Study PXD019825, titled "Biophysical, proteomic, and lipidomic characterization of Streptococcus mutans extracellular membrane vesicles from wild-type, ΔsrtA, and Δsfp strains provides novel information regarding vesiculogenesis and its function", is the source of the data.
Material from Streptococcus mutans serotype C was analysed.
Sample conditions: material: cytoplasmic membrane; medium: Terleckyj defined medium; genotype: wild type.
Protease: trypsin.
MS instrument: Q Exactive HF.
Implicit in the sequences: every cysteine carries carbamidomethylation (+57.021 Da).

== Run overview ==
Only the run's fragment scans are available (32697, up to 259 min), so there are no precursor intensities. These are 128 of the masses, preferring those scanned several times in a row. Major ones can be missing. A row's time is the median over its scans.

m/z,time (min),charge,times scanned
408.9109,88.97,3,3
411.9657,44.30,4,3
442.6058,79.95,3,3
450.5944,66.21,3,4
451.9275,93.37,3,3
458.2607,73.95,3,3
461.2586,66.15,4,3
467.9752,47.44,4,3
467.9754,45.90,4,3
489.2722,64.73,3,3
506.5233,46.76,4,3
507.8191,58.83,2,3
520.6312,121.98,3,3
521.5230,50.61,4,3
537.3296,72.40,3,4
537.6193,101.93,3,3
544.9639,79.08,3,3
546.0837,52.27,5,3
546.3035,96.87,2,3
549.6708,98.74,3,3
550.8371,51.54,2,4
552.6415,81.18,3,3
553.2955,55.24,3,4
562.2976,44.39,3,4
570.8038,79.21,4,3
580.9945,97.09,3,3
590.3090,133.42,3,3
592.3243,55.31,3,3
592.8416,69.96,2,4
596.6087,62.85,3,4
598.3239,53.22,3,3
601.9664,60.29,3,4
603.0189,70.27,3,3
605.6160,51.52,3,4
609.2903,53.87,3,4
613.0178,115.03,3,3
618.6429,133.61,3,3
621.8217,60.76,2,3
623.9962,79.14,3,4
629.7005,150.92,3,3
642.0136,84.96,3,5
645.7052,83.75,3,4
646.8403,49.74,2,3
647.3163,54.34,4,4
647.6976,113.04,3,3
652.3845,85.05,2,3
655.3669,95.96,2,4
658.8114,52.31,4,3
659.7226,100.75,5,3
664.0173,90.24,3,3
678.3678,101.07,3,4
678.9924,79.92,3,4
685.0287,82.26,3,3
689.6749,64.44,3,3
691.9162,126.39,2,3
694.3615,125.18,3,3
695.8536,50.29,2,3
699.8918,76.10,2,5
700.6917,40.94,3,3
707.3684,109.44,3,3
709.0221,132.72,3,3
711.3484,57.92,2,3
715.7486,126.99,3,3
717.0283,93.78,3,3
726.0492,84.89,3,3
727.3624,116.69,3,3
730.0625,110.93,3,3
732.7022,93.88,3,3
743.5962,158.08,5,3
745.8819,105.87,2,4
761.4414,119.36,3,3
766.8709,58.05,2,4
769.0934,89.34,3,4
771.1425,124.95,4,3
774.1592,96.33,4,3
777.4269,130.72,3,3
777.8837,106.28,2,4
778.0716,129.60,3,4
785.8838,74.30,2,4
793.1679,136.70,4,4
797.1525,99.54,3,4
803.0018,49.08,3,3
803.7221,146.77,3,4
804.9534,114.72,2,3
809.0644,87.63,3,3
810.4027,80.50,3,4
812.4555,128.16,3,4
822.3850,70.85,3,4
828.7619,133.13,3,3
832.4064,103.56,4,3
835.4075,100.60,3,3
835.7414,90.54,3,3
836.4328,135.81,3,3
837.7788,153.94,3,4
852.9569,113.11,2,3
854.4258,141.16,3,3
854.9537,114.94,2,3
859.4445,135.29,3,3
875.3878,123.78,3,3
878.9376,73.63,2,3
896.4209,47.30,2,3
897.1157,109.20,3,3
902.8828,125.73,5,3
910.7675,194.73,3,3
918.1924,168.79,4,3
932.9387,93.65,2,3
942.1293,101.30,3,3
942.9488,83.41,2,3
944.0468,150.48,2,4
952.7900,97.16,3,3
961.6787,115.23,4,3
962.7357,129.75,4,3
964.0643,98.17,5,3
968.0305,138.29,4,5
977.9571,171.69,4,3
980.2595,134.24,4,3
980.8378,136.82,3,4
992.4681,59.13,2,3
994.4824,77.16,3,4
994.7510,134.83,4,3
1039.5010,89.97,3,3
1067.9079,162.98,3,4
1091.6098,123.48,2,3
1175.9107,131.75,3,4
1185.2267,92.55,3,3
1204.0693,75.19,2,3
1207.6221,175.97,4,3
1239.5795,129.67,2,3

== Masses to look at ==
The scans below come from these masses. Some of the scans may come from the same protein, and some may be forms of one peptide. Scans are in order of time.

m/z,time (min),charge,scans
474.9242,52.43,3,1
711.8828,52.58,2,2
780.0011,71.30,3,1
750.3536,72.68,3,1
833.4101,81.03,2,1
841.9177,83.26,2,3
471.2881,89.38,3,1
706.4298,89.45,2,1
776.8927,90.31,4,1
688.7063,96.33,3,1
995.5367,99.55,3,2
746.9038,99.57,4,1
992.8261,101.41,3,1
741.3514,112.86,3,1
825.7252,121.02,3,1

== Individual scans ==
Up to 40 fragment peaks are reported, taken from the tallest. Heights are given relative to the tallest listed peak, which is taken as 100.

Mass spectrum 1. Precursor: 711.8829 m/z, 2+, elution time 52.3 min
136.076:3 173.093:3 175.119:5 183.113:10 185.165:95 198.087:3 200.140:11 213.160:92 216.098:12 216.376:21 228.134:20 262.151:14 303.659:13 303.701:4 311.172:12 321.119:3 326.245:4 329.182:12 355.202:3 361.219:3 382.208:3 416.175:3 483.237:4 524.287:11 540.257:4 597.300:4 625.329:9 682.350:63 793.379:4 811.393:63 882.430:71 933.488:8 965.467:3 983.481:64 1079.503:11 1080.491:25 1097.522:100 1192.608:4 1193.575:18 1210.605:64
Marked peaks: 175.119 [y1], 262.151 [y2], 361.219 [y3], 524.287 [y4], 625.329 [y5], 682.350 [y6], 811.393 [y7], 882.430 [y8], 983.481 [y9], 1097.522 [y10], 1210.605 [y11], 213.160 [b2], 326.245 [b3], 793.379 [y7-H2O], 965.467 [y9-H2O], 483.237 [y9-H2O(2+)], 1079.503 [y10-H2O], 1080.491 [y10-NH3], 540.257 [y10-H2O(2+)], 1193.575 [y11-NH3], 185.165 [a2], 173.093 [internal TA], 198.087 [internal NT-H2O], 200.140 [internal IN-CO], 216.098 [internal NT], 228.134 [internal IN], 311.172 [internal INT-H2O], 329.182 [internal INT], 416.175 [internal NTAE], 136.076 [immonium Y]
Likeliest peptide: LVINTAEGTYVSR
Reliability: 0.99
Also possible: n/a
Source protein: Elongation factor P (efp, Q8DSE7)

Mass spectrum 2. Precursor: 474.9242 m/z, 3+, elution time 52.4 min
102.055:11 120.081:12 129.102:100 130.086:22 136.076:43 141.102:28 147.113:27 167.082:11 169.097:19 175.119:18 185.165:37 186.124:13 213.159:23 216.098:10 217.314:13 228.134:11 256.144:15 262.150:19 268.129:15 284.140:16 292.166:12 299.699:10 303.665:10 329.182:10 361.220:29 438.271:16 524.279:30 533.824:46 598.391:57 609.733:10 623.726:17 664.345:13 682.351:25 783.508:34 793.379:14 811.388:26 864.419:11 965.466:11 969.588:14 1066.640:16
Same neutral mass as scan 1, in a different charge state and at about the same time. Recurring here: that scan's b2, y1, y2, y3, y4, y6 and y7.
Marked peaks: 175.119 [y1], 262.150 [y2], 361.220 [y3], 524.279 [y4], 682.351 [y6], 811.388 [y7], 213.159 [b2], 664.345 [y6-H2O], 793.379 [y7-H2O], 864.419 [y8-H2O], 965.466 [y9-H2O], 185.165 [a2], 329.182 [internal INT], 102.055 [immonium E], 136.076 [immonium Y]
Likeliest peptide: LVINTAEGTYVSR
Reliability: 0.99
Also possible: n/a
Source protein: Elongation factor P (efp, Q8DSE7)
Probable second peptide in the scan: APSTPWGKPALGLK (3+, m/z 474.94): 147.113 [y1], 169.097 [b2], 598.391 [y6], 783.508 [y8], 969.588 [y9], 1066.640 [y10]

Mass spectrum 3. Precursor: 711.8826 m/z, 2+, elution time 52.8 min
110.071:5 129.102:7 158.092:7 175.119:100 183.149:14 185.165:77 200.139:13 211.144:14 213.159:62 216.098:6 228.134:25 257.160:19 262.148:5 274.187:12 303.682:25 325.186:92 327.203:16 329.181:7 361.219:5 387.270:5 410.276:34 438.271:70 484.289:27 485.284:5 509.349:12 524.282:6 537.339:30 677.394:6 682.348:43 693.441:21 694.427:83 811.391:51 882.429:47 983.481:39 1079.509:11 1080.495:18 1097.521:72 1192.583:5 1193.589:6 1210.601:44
The same neutral mass as scan 2, in a different charge state and at about the same time. Shared peaks include scan 2's b2, y1, y2, y3, y4, y6 and y7.
Marked peaks: 175.119 [y1], 262.148 [y2], 361.219 [y3], 524.282 [y4], 682.348 [y6], 811.391 [y7], 882.429 [y8], 983.481 [y9], 1097.521 [y10], 1210.601 [y11], 213.159 [b2], 158.092 [y1-NH3], 1079.509 [y10-H2O], 1080.495 [y10-NH3], 1192.583 [y11-H2O], 1193.589 [y11-NH3], 185.165 [a2], 200.139 [internal IN-CO], 216.098 [internal NT], 228.134 [internal IN], 327.203 [internal VIN], 329.181 [internal INT]
Likeliest peptide: LVINTAEGTYVSR
Reliability: 0.99
Also possible: n/a
Source protein: Elongation factor P (efp, Q8DSE7)

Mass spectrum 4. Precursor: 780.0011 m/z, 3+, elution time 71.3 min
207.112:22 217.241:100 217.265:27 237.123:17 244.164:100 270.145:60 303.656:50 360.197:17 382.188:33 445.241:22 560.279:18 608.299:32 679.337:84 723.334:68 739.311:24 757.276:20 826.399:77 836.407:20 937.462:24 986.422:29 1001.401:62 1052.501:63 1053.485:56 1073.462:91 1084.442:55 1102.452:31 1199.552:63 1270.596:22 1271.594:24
Marked peaks: 244.164 [y2], 445.241 [y4], 608.299 [y5], 679.337 [y6], 826.399 [y7], 986.422 [y8], 1073.462 [y9], 382.188 [b3], 739.311 [b8], 1001.401 [b10], 1102.452 [b11], 1084.442 [b11-H2O]
Likeliest peptide: MLHAN(+0.98)GGGFDTYSCFAYSNPK
Reliability: 0.90
Also possible: n/a
Source protein: Serine hydrolase (IGS65_003695, A0AAX1K4A0)

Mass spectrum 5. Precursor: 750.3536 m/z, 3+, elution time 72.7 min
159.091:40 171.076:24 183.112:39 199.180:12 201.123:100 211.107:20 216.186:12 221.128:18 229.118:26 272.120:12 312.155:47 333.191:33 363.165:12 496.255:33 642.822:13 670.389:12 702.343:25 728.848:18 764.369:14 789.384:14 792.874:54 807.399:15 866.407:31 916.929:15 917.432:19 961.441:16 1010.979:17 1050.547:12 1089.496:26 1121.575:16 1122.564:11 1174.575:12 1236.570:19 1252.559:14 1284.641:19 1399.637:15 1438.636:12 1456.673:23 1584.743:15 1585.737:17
Marked peaks: 333.191 [y2], 496.255 [y3], 807.399 [y6], 1050.547 [y8], 1121.575 [y9], 1284.641 [y10], 642.822 [y10(2+)], 1399.637 [y11], 1456.673 [y12], 728.848 [y12(2+)], 764.369 [y13(2+)], 1584.743 [y14], 792.874 [y14(2+)], 866.407 [y15(2+)], 916.929 [y16(2+)], 1010.979 [y18(2+)], 229.118 [b2], 789.384 [y6-H2O], 211.107 [b2-H2O], 312.155 [b3-H2O], 201.123 [a2], 159.091 [immonium W], 917.432 [y16(2+) iso1], 1585.737 [y14 iso1]
Likeliest peptide: EVTSTFGAGDYASRPVDYWK
Reliability: 0.99
Also possible: n/a
Source protein: Serine hydrolase (IGS65_003695, A0AAX1K4A0)

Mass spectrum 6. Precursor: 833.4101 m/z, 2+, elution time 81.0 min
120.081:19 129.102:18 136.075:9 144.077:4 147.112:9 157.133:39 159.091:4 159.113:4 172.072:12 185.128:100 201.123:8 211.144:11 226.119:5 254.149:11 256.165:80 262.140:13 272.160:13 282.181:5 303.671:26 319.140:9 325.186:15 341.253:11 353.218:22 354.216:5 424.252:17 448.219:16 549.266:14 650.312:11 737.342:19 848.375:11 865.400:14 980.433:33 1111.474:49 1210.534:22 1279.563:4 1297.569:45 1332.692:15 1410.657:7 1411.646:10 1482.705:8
Marked peaks: 147.112 [y1], 262.140 [y2], 448.219 [y3], 549.266 [y4], 650.312 [y5], 737.342 [y6], 865.400 [y7], 980.433 [y8], 1111.474 [y9], 1210.534 [y10], 1297.569 [y11], 1410.657 [y12], 185.128 [b2], 256.165 [b3], 129.102 [y1-H2O], 848.375 [y7-NH3], 1279.563 [y11-H2O], 157.133 [a2], 201.123 [internal LS], 254.149 [internal ALS-H2O], 272.160 [internal ALS], 159.091 [immonium W]
Likeliest peptide: LAALSVMDQSTTWDK
Reliability: 0.99
Also possible: n/a
Source protein: Serine hydrolase (IGS65_003695, A0AAX1K4A0)

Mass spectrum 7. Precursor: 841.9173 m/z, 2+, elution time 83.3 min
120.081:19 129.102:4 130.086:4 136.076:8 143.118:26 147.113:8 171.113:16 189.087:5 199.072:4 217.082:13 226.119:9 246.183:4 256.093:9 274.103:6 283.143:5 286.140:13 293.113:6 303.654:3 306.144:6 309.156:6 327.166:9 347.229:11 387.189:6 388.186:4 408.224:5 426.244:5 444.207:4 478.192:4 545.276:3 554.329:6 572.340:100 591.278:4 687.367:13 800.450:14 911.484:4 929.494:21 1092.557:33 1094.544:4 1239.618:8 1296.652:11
Marked peaks: 147.113 [y1], 246.183 [y2], 347.229 [y3], 572.340 [y5], 687.367 [y6], 800.450 [y7], 929.494 [y8], 1092.557 [y9], 1239.618 [y10], 1296.652 [y11], 171.113 [b2], 286.140 [b3], 387.189 [b4], 444.207 [b5], 591.278 [b6], 129.102 [y1-H2O], 130.086 [y1-NH3], 554.329 [y5-H2O], 911.484 [y8-H2O], 143.118 [a2], 189.087 [internal DT-CO], 199.072 [internal DT-H2O], 217.082 [internal DT], 226.119 [internal PQ], 256.093 [internal DTG-H2O], 274.103 [internal DTG], 293.113 [internal YE], 306.144 [internal TGF], 309.156 [internal PQT-H2O], 327.166 [internal PQT], 120.081 [immonium F], 136.076 [immonium Y]
Likeliest peptide: GLDTGFYELDPQTVK
Reliability: 0.99
Also possible: n/a
Source protein: Protease (SMU_759, Q8DUX5)

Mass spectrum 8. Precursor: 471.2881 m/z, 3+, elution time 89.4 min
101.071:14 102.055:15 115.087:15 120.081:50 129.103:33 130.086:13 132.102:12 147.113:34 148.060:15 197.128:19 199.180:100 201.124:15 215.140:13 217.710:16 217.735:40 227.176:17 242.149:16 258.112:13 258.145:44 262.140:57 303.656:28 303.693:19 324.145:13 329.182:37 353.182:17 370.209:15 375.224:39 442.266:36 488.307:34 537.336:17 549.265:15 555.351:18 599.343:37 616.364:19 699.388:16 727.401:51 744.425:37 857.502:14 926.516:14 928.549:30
Marked peaks: 147.113 [y1], 262.140 [y2], 375.224 [y3], 488.307 [y4], 616.364 [y5], 744.425 [y6], 857.502 [y7], 928.549 [y8], 227.176 [b2], 555.351 [b6], 129.103 [y1-H2O], 130.086 [y1-NH3], 599.343 [y5-NH3], 727.401 [y6-NH3], 537.336 [b6-H2O], 199.180 [a2], 197.128 [internal IT-H2O], 215.140 [internal IT], 242.149 [internal IQ], 258.145 [internal TGV], 329.182 [internal TGVA], 370.209 [internal IQQ], 101.071 [immonium Q]
Likeliest peptide: LITGVAIQQLIDK
Reliability: 0.99
Also possible: n/a
Source protein: Serine hydrolase (IGS65_003695, A0AAX1K4A0)

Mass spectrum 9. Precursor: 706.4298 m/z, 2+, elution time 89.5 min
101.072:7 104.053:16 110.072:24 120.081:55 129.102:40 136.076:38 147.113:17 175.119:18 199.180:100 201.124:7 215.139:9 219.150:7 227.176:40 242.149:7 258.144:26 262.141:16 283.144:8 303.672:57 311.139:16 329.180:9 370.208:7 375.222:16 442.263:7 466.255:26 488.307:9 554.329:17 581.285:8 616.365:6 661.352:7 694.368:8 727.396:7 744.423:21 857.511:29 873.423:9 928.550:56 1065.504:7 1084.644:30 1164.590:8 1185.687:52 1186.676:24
The same neutral mass as scan 8, at another charge and at about the same time. The peaks in common include scan 8's y1, y2, y3, y4, y5, y6, y7 and y8.
Marked peaks: 147.113 [y1], 262.141 [y2], 375.222 [y3], 488.307 [y4], 616.365 [y5], 744.423 [y6], 857.511 [y7], 928.550 [y8], 1084.644 [y10], 1185.687 [y11], 227.176 [b2], 129.102 [y1-H2O], 727.396 [y6-NH3], 199.180 [a2], 215.139 [internal IT], 242.149 [internal IQ], 258.144 [internal TGV], 329.180 [internal TGVA], 370.208 [internal IQQ], 101.072 [immonium Q]
Likeliest peptide: LITGVAIQQLIDK
Reliability: 0.99
Also possible: n/a
Source protein: Serine hydrolase (IGS65_003695, A0AAX1K4A0)

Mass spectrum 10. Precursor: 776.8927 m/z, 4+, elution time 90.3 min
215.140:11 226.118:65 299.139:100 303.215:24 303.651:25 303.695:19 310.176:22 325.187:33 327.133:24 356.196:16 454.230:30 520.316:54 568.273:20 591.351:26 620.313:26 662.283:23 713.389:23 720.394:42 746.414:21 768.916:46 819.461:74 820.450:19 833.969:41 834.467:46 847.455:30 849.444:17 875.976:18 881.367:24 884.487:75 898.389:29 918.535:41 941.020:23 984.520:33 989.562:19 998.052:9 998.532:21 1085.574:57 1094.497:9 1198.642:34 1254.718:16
Marked peaks: 303.215 [y2], 746.414 [y7], 847.455 [y8], 984.520 [y9], 1085.574 [y10], 1198.642 [y11], 713.389 [y13(2+)], 833.969 [y15(2+)], 884.487 [y16(2+)], 941.020 [y17(2+)], 998.052 [y18(2+)], 327.133 [b2], 768.916 [y14-NH3(2+)], 875.976 [y16-NH3(2+)], 299.139 [a2], 215.140 [internal IT], 226.118 [internal PQ], 325.187 [internal PQV], 454.230 [internal PQVE], 568.273 [internal PQVEN], 834.467 [y15(2+) iso1]
Likeliest peptide: YYPQVENSENITIQNLLTHTSGLADRK
Reliability: 0.90
Also possible: n/a
Source protein: Serine hydrolase (IGS65_003695, A0AAX1K4A0)

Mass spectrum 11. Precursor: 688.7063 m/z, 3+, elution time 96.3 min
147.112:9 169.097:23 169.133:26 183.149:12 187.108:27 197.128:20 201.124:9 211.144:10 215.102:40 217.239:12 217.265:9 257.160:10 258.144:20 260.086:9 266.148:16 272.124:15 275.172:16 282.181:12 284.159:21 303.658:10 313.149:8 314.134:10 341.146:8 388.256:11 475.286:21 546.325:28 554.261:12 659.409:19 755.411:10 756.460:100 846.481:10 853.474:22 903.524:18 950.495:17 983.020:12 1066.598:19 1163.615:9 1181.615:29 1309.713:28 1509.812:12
Marked peaks: 147.112 [y1], 275.172 [y2], 388.256 [y3], 475.286 [y4], 546.325 [y5], 659.409 [y6], 756.460 [y7], 903.524 [y8], 1066.598 [y9], 1181.615 [y10], 1309.713 [y11], 1509.812 [y13], 755.411 [y13(2+)], 853.474 [y15(2+)], 983.020 [y18(2+)], 215.102 [b2], 272.124 [b3], 257.160 [y2-H2O], 258.144 [y2-NH3], 1163.615 [y10-H2O], 341.146 [b4-H2O], 950.495 [b18-H2O(2+)], 187.108 [a2], 169.133 [internal PV-CO], 183.149 [internal PL-CO], 197.128 [internal PV], 201.124 [internal SI], 211.144 [internal PL], 260.086 [internal DGS], 266.148 [internal SPV-H2O], 282.181 [internal PLA], 284.159 [internal SPV], 554.261 [internal KDYF]
Likeliest peptide: VDGSPVSIKDYFPLASLQK
Reliability: 0.99
Also possible: n/a
Source protein: Serine hydrolase (IGS65_003695, A0AAX1K4A0)

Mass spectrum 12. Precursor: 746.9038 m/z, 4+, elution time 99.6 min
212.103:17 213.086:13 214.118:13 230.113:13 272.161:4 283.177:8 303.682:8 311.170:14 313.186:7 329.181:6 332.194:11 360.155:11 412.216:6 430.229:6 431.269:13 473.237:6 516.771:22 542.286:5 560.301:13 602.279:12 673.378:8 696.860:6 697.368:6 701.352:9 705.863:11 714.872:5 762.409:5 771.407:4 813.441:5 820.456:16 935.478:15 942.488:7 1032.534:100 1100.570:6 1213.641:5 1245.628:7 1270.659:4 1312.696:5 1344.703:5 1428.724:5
Marked peaks: 332.194 [y3], 560.301 [y5], 673.378 [y6], 820.456 [y7], 935.478 [y8], 1032.534 [y9], 516.771 [y9(2+)], 1245.628 [y11], 1344.703 [y12], 230.113 [b3], 329.181 [b4], 430.229 [b5], 1270.659 [b14], 1428.724 [b16], 714.872 [b16(2+)], 771.407 [b17(2+)], 542.286 [y5-H2O], 212.103 [b3-H2O], 311.170 [b4-H2O], 412.216 [b5-H2O], 705.863 [b16-H2O(2+)], 762.409 [b17-H2O(2+)], 213.086 [internal PD], 214.118 [internal VN], 272.161 [internal ATV], 283.177 [internal GKP], 313.186 [internal VVN], 360.155 [internal PDF], 473.237 [internal PDFI], 602.279 [internal PDFIE], 701.352 [internal PDFIEV]
Likeliest peptide: GATVTGSGKPATLETGLVVNVPDFIEVGQK
Reliability: 0.99
Also possible: n/a
Source protein: Elongation factor P (efp, Q8DSE7)

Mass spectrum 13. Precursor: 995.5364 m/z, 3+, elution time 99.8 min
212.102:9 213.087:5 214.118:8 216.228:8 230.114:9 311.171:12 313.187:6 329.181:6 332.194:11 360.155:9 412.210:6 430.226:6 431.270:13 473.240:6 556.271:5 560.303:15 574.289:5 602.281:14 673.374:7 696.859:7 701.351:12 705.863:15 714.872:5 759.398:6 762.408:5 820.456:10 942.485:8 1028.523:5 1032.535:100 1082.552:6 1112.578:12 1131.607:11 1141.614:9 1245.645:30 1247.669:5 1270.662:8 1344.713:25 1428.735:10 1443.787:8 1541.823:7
The same neutral mass as scan 12, in a different charge state and at about the same time. The peaks in common include scan 12's b16, b16(2+), y3, y5, y7, y9, y11 and y12.
Marked peaks: 332.194 [y3], 560.303 [y5], 820.456 [y7], 1032.535 [y9], 1131.607 [y10], 1245.645 [y11], 1344.713 [y12], 1443.787 [y13], 230.114 [b3], 329.181 [b4], 430.226 [b5], 574.289 [b7], 759.398 [b9], 1028.523 [b12], 1141.614 [b13], 1270.662 [b14], 1428.735 [b16], 714.872 [b16(2+)], 1541.823 [b17], 212.102 [b3-H2O], 311.171 [b4-H2O], 556.271 [b7-H2O], 705.863 [b16-H2O(2+)], 762.408 [b17-H2O(2+)], 213.087 [internal PD], 214.118 [internal VN], 313.187 [internal VVN], 360.155 [internal PDF], 473.240 [internal PDFI], 602.281 [internal PDFIE], 701.351 [internal PDFIEV]
Likeliest peptide: GATVTGSGKPATLETGLVVNVPDFIEVGQK
Reliability: 0.99
Also possible: n/a
Source protein: Elongation factor P (efp, Q8DSE7)

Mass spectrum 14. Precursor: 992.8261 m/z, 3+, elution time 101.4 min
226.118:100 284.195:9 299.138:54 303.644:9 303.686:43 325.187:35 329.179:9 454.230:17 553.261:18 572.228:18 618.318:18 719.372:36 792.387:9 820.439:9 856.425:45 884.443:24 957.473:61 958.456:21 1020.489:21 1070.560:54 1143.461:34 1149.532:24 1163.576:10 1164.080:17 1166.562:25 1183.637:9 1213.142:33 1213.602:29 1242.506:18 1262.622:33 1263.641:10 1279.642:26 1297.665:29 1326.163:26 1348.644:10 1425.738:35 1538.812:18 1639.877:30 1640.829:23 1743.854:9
Against scan 10, this peptide measures about 128.09 Da lighter. Moved by the same mass: scan 10's y7 to 618.318 (y6 here), y8 to 719.372 (y7 here), y9 to 856.425 (y8 here), y10 to 957.473 (y9 here), y11 to 1070.560 (y10 here).
Marked peaks: 618.318 [y6], 719.372 [y7], 856.425 [y8], 957.473 [y9], 1070.560 [y10], 1183.637 [y11], 1297.665 [y12], 1425.738 [y13], 1538.812 [y14], 1639.877 [y15], 820.439 [y15(2+)], 1163.576 [y21(2+)], 1213.142 [y22(2+)], 299.138 [a2], 226.118 [internal PQ], 325.187 [internal PQV], 329.179 [internal NIT], 454.230 [internal PQVE], 1164.080 [y21(2+) iso1]
Likeliest peptide: YYPQVENSENITIQNLLTHTSGLADR
Reliability: 0.90
Also possible: n/a
Source protein: Serine hydrolase (IGS65_003695, A0AAX1K4A0)

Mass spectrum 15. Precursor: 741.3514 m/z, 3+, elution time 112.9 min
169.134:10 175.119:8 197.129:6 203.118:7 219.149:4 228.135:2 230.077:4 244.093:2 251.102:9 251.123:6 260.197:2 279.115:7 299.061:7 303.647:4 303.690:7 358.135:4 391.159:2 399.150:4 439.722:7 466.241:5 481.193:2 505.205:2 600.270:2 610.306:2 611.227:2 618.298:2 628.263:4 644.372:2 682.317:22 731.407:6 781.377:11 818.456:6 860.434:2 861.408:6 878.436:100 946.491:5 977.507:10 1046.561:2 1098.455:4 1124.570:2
Marked peaks: 175.119 [y1], 466.241 [y3], 682.317 [y5], 781.377 [y6], 878.436 [y7], 439.722 [y7(2+)], 977.507 [y8], 1124.570 [y9], 279.115 [b2], 481.193 [b4], 628.263 [b5], 860.434 [y7-H2O], 861.408 [y7-NH3], 618.298 [y10-NH3(2+)], 251.123 [a2], 600.270 [a5], 169.134 [internal VP-CO], 197.129 [internal VP], 228.135 [internal IN], 230.077 [internal ND], 244.093 [internal DQ], 358.135 [internal NDQ], 391.159 [internal DQF], 505.205 [internal NDQF]
Likeliest peptide: FMMAFINDQFVPVSEYQR
Reliability: 0.99
Also possible: n/a
Source protein: Serine hydrolase (IGS65_003695, A0AAX1K4A0)

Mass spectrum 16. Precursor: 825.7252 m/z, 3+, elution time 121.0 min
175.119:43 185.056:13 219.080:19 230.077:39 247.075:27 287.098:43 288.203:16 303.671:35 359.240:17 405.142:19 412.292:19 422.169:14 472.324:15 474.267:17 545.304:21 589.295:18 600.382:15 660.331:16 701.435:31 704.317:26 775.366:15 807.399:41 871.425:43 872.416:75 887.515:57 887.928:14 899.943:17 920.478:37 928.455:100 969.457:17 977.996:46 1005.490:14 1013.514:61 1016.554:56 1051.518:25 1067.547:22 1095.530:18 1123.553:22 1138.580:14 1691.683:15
Marked peaks: 175.119 [y1], 288.203 [y2], 545.304 [y4], 660.331 [y5], 807.399 [y6], 920.478 [y7], 1067.547 [y8], 1138.580 [y9], 247.075 [b2], 219.080 [a2]
Likeliest peptide: DMIEAGTFTQDQAFLFDEQIR
Reliability: 0.90
Also possible: n/a
Source protein: Protease (SMU_759, Q8DUX5)

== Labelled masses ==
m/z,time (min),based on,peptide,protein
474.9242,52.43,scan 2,LVINTAEGTYVSR,efp
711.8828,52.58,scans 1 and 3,LVINTAEGTYVSR,efp
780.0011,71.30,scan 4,MLHAN(+0.98)GGGFDTYSCFAYSNPK,Serine hydrolase (A0AAX1K4A0)
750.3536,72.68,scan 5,EVTSTFGAGDYASRPVDYWK,Serine hydrolase (A0AAX1K4A0)
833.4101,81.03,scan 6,LAALSVMDQSTTWDK,Serine hydrolase (A0AAX1K4A0)
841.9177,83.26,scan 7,GLDTGFYELDPQTVK,Protease (Q8DUX5)
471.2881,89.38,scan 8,LITGVAIQQLIDK,Serine hydrolase (A0AAX1K4A0)
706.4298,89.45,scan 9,LITGVAIQQLIDK,Serine hydrolase (A0AAX1K4A0)
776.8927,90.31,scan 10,YYPQVENSENITIQNLLTHTSGLADRK,Serine hydrolase (A0AAX1K4A0)
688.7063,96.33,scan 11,VDGSPVSIKDYFPLASLQK,Serine hydrolase (A0AAX1K4A0)
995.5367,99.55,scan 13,GATVTGSGKPATLETGLVVNVPDFIEVGQK,efp
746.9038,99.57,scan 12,GATVTGSGKPATLETGLVVNVPDFIEVGQK,efp
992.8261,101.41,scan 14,YYPQVENSENITIQNLLTHTSGLADR,Serine hydrolase (A0AAX1K4A0)
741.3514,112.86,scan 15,FMMAFINDQFVPVSEYQR,Serine hydrolase (A0AAX1K4A0)
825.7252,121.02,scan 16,DMIEAGTFTQDQAFLFDEQIR,Protease (Q8DUX5)

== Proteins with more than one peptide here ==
- Scans 1, 2, 3, 12 and 13: 2 peptides of Elongation factor P (efp, Q8DSE7). These scans cover residues 143-185 of its 186 residues.
- Scans 4, 5, 6, 8, 9, 10, 11, 14 and 15: 8 peptides of Serine hydrolase (IGS65_003695, A0AAX1K4A0). These scans cover residues 75-106, 118-144, 224-238, 242-279 and 298-318 of its 359 residues.
- Scans 7 and 16: 2 peptides of Protease (SMU_759, Q8DUX5). These scans cover residues 266-286 and 294-308 of its 308 residues.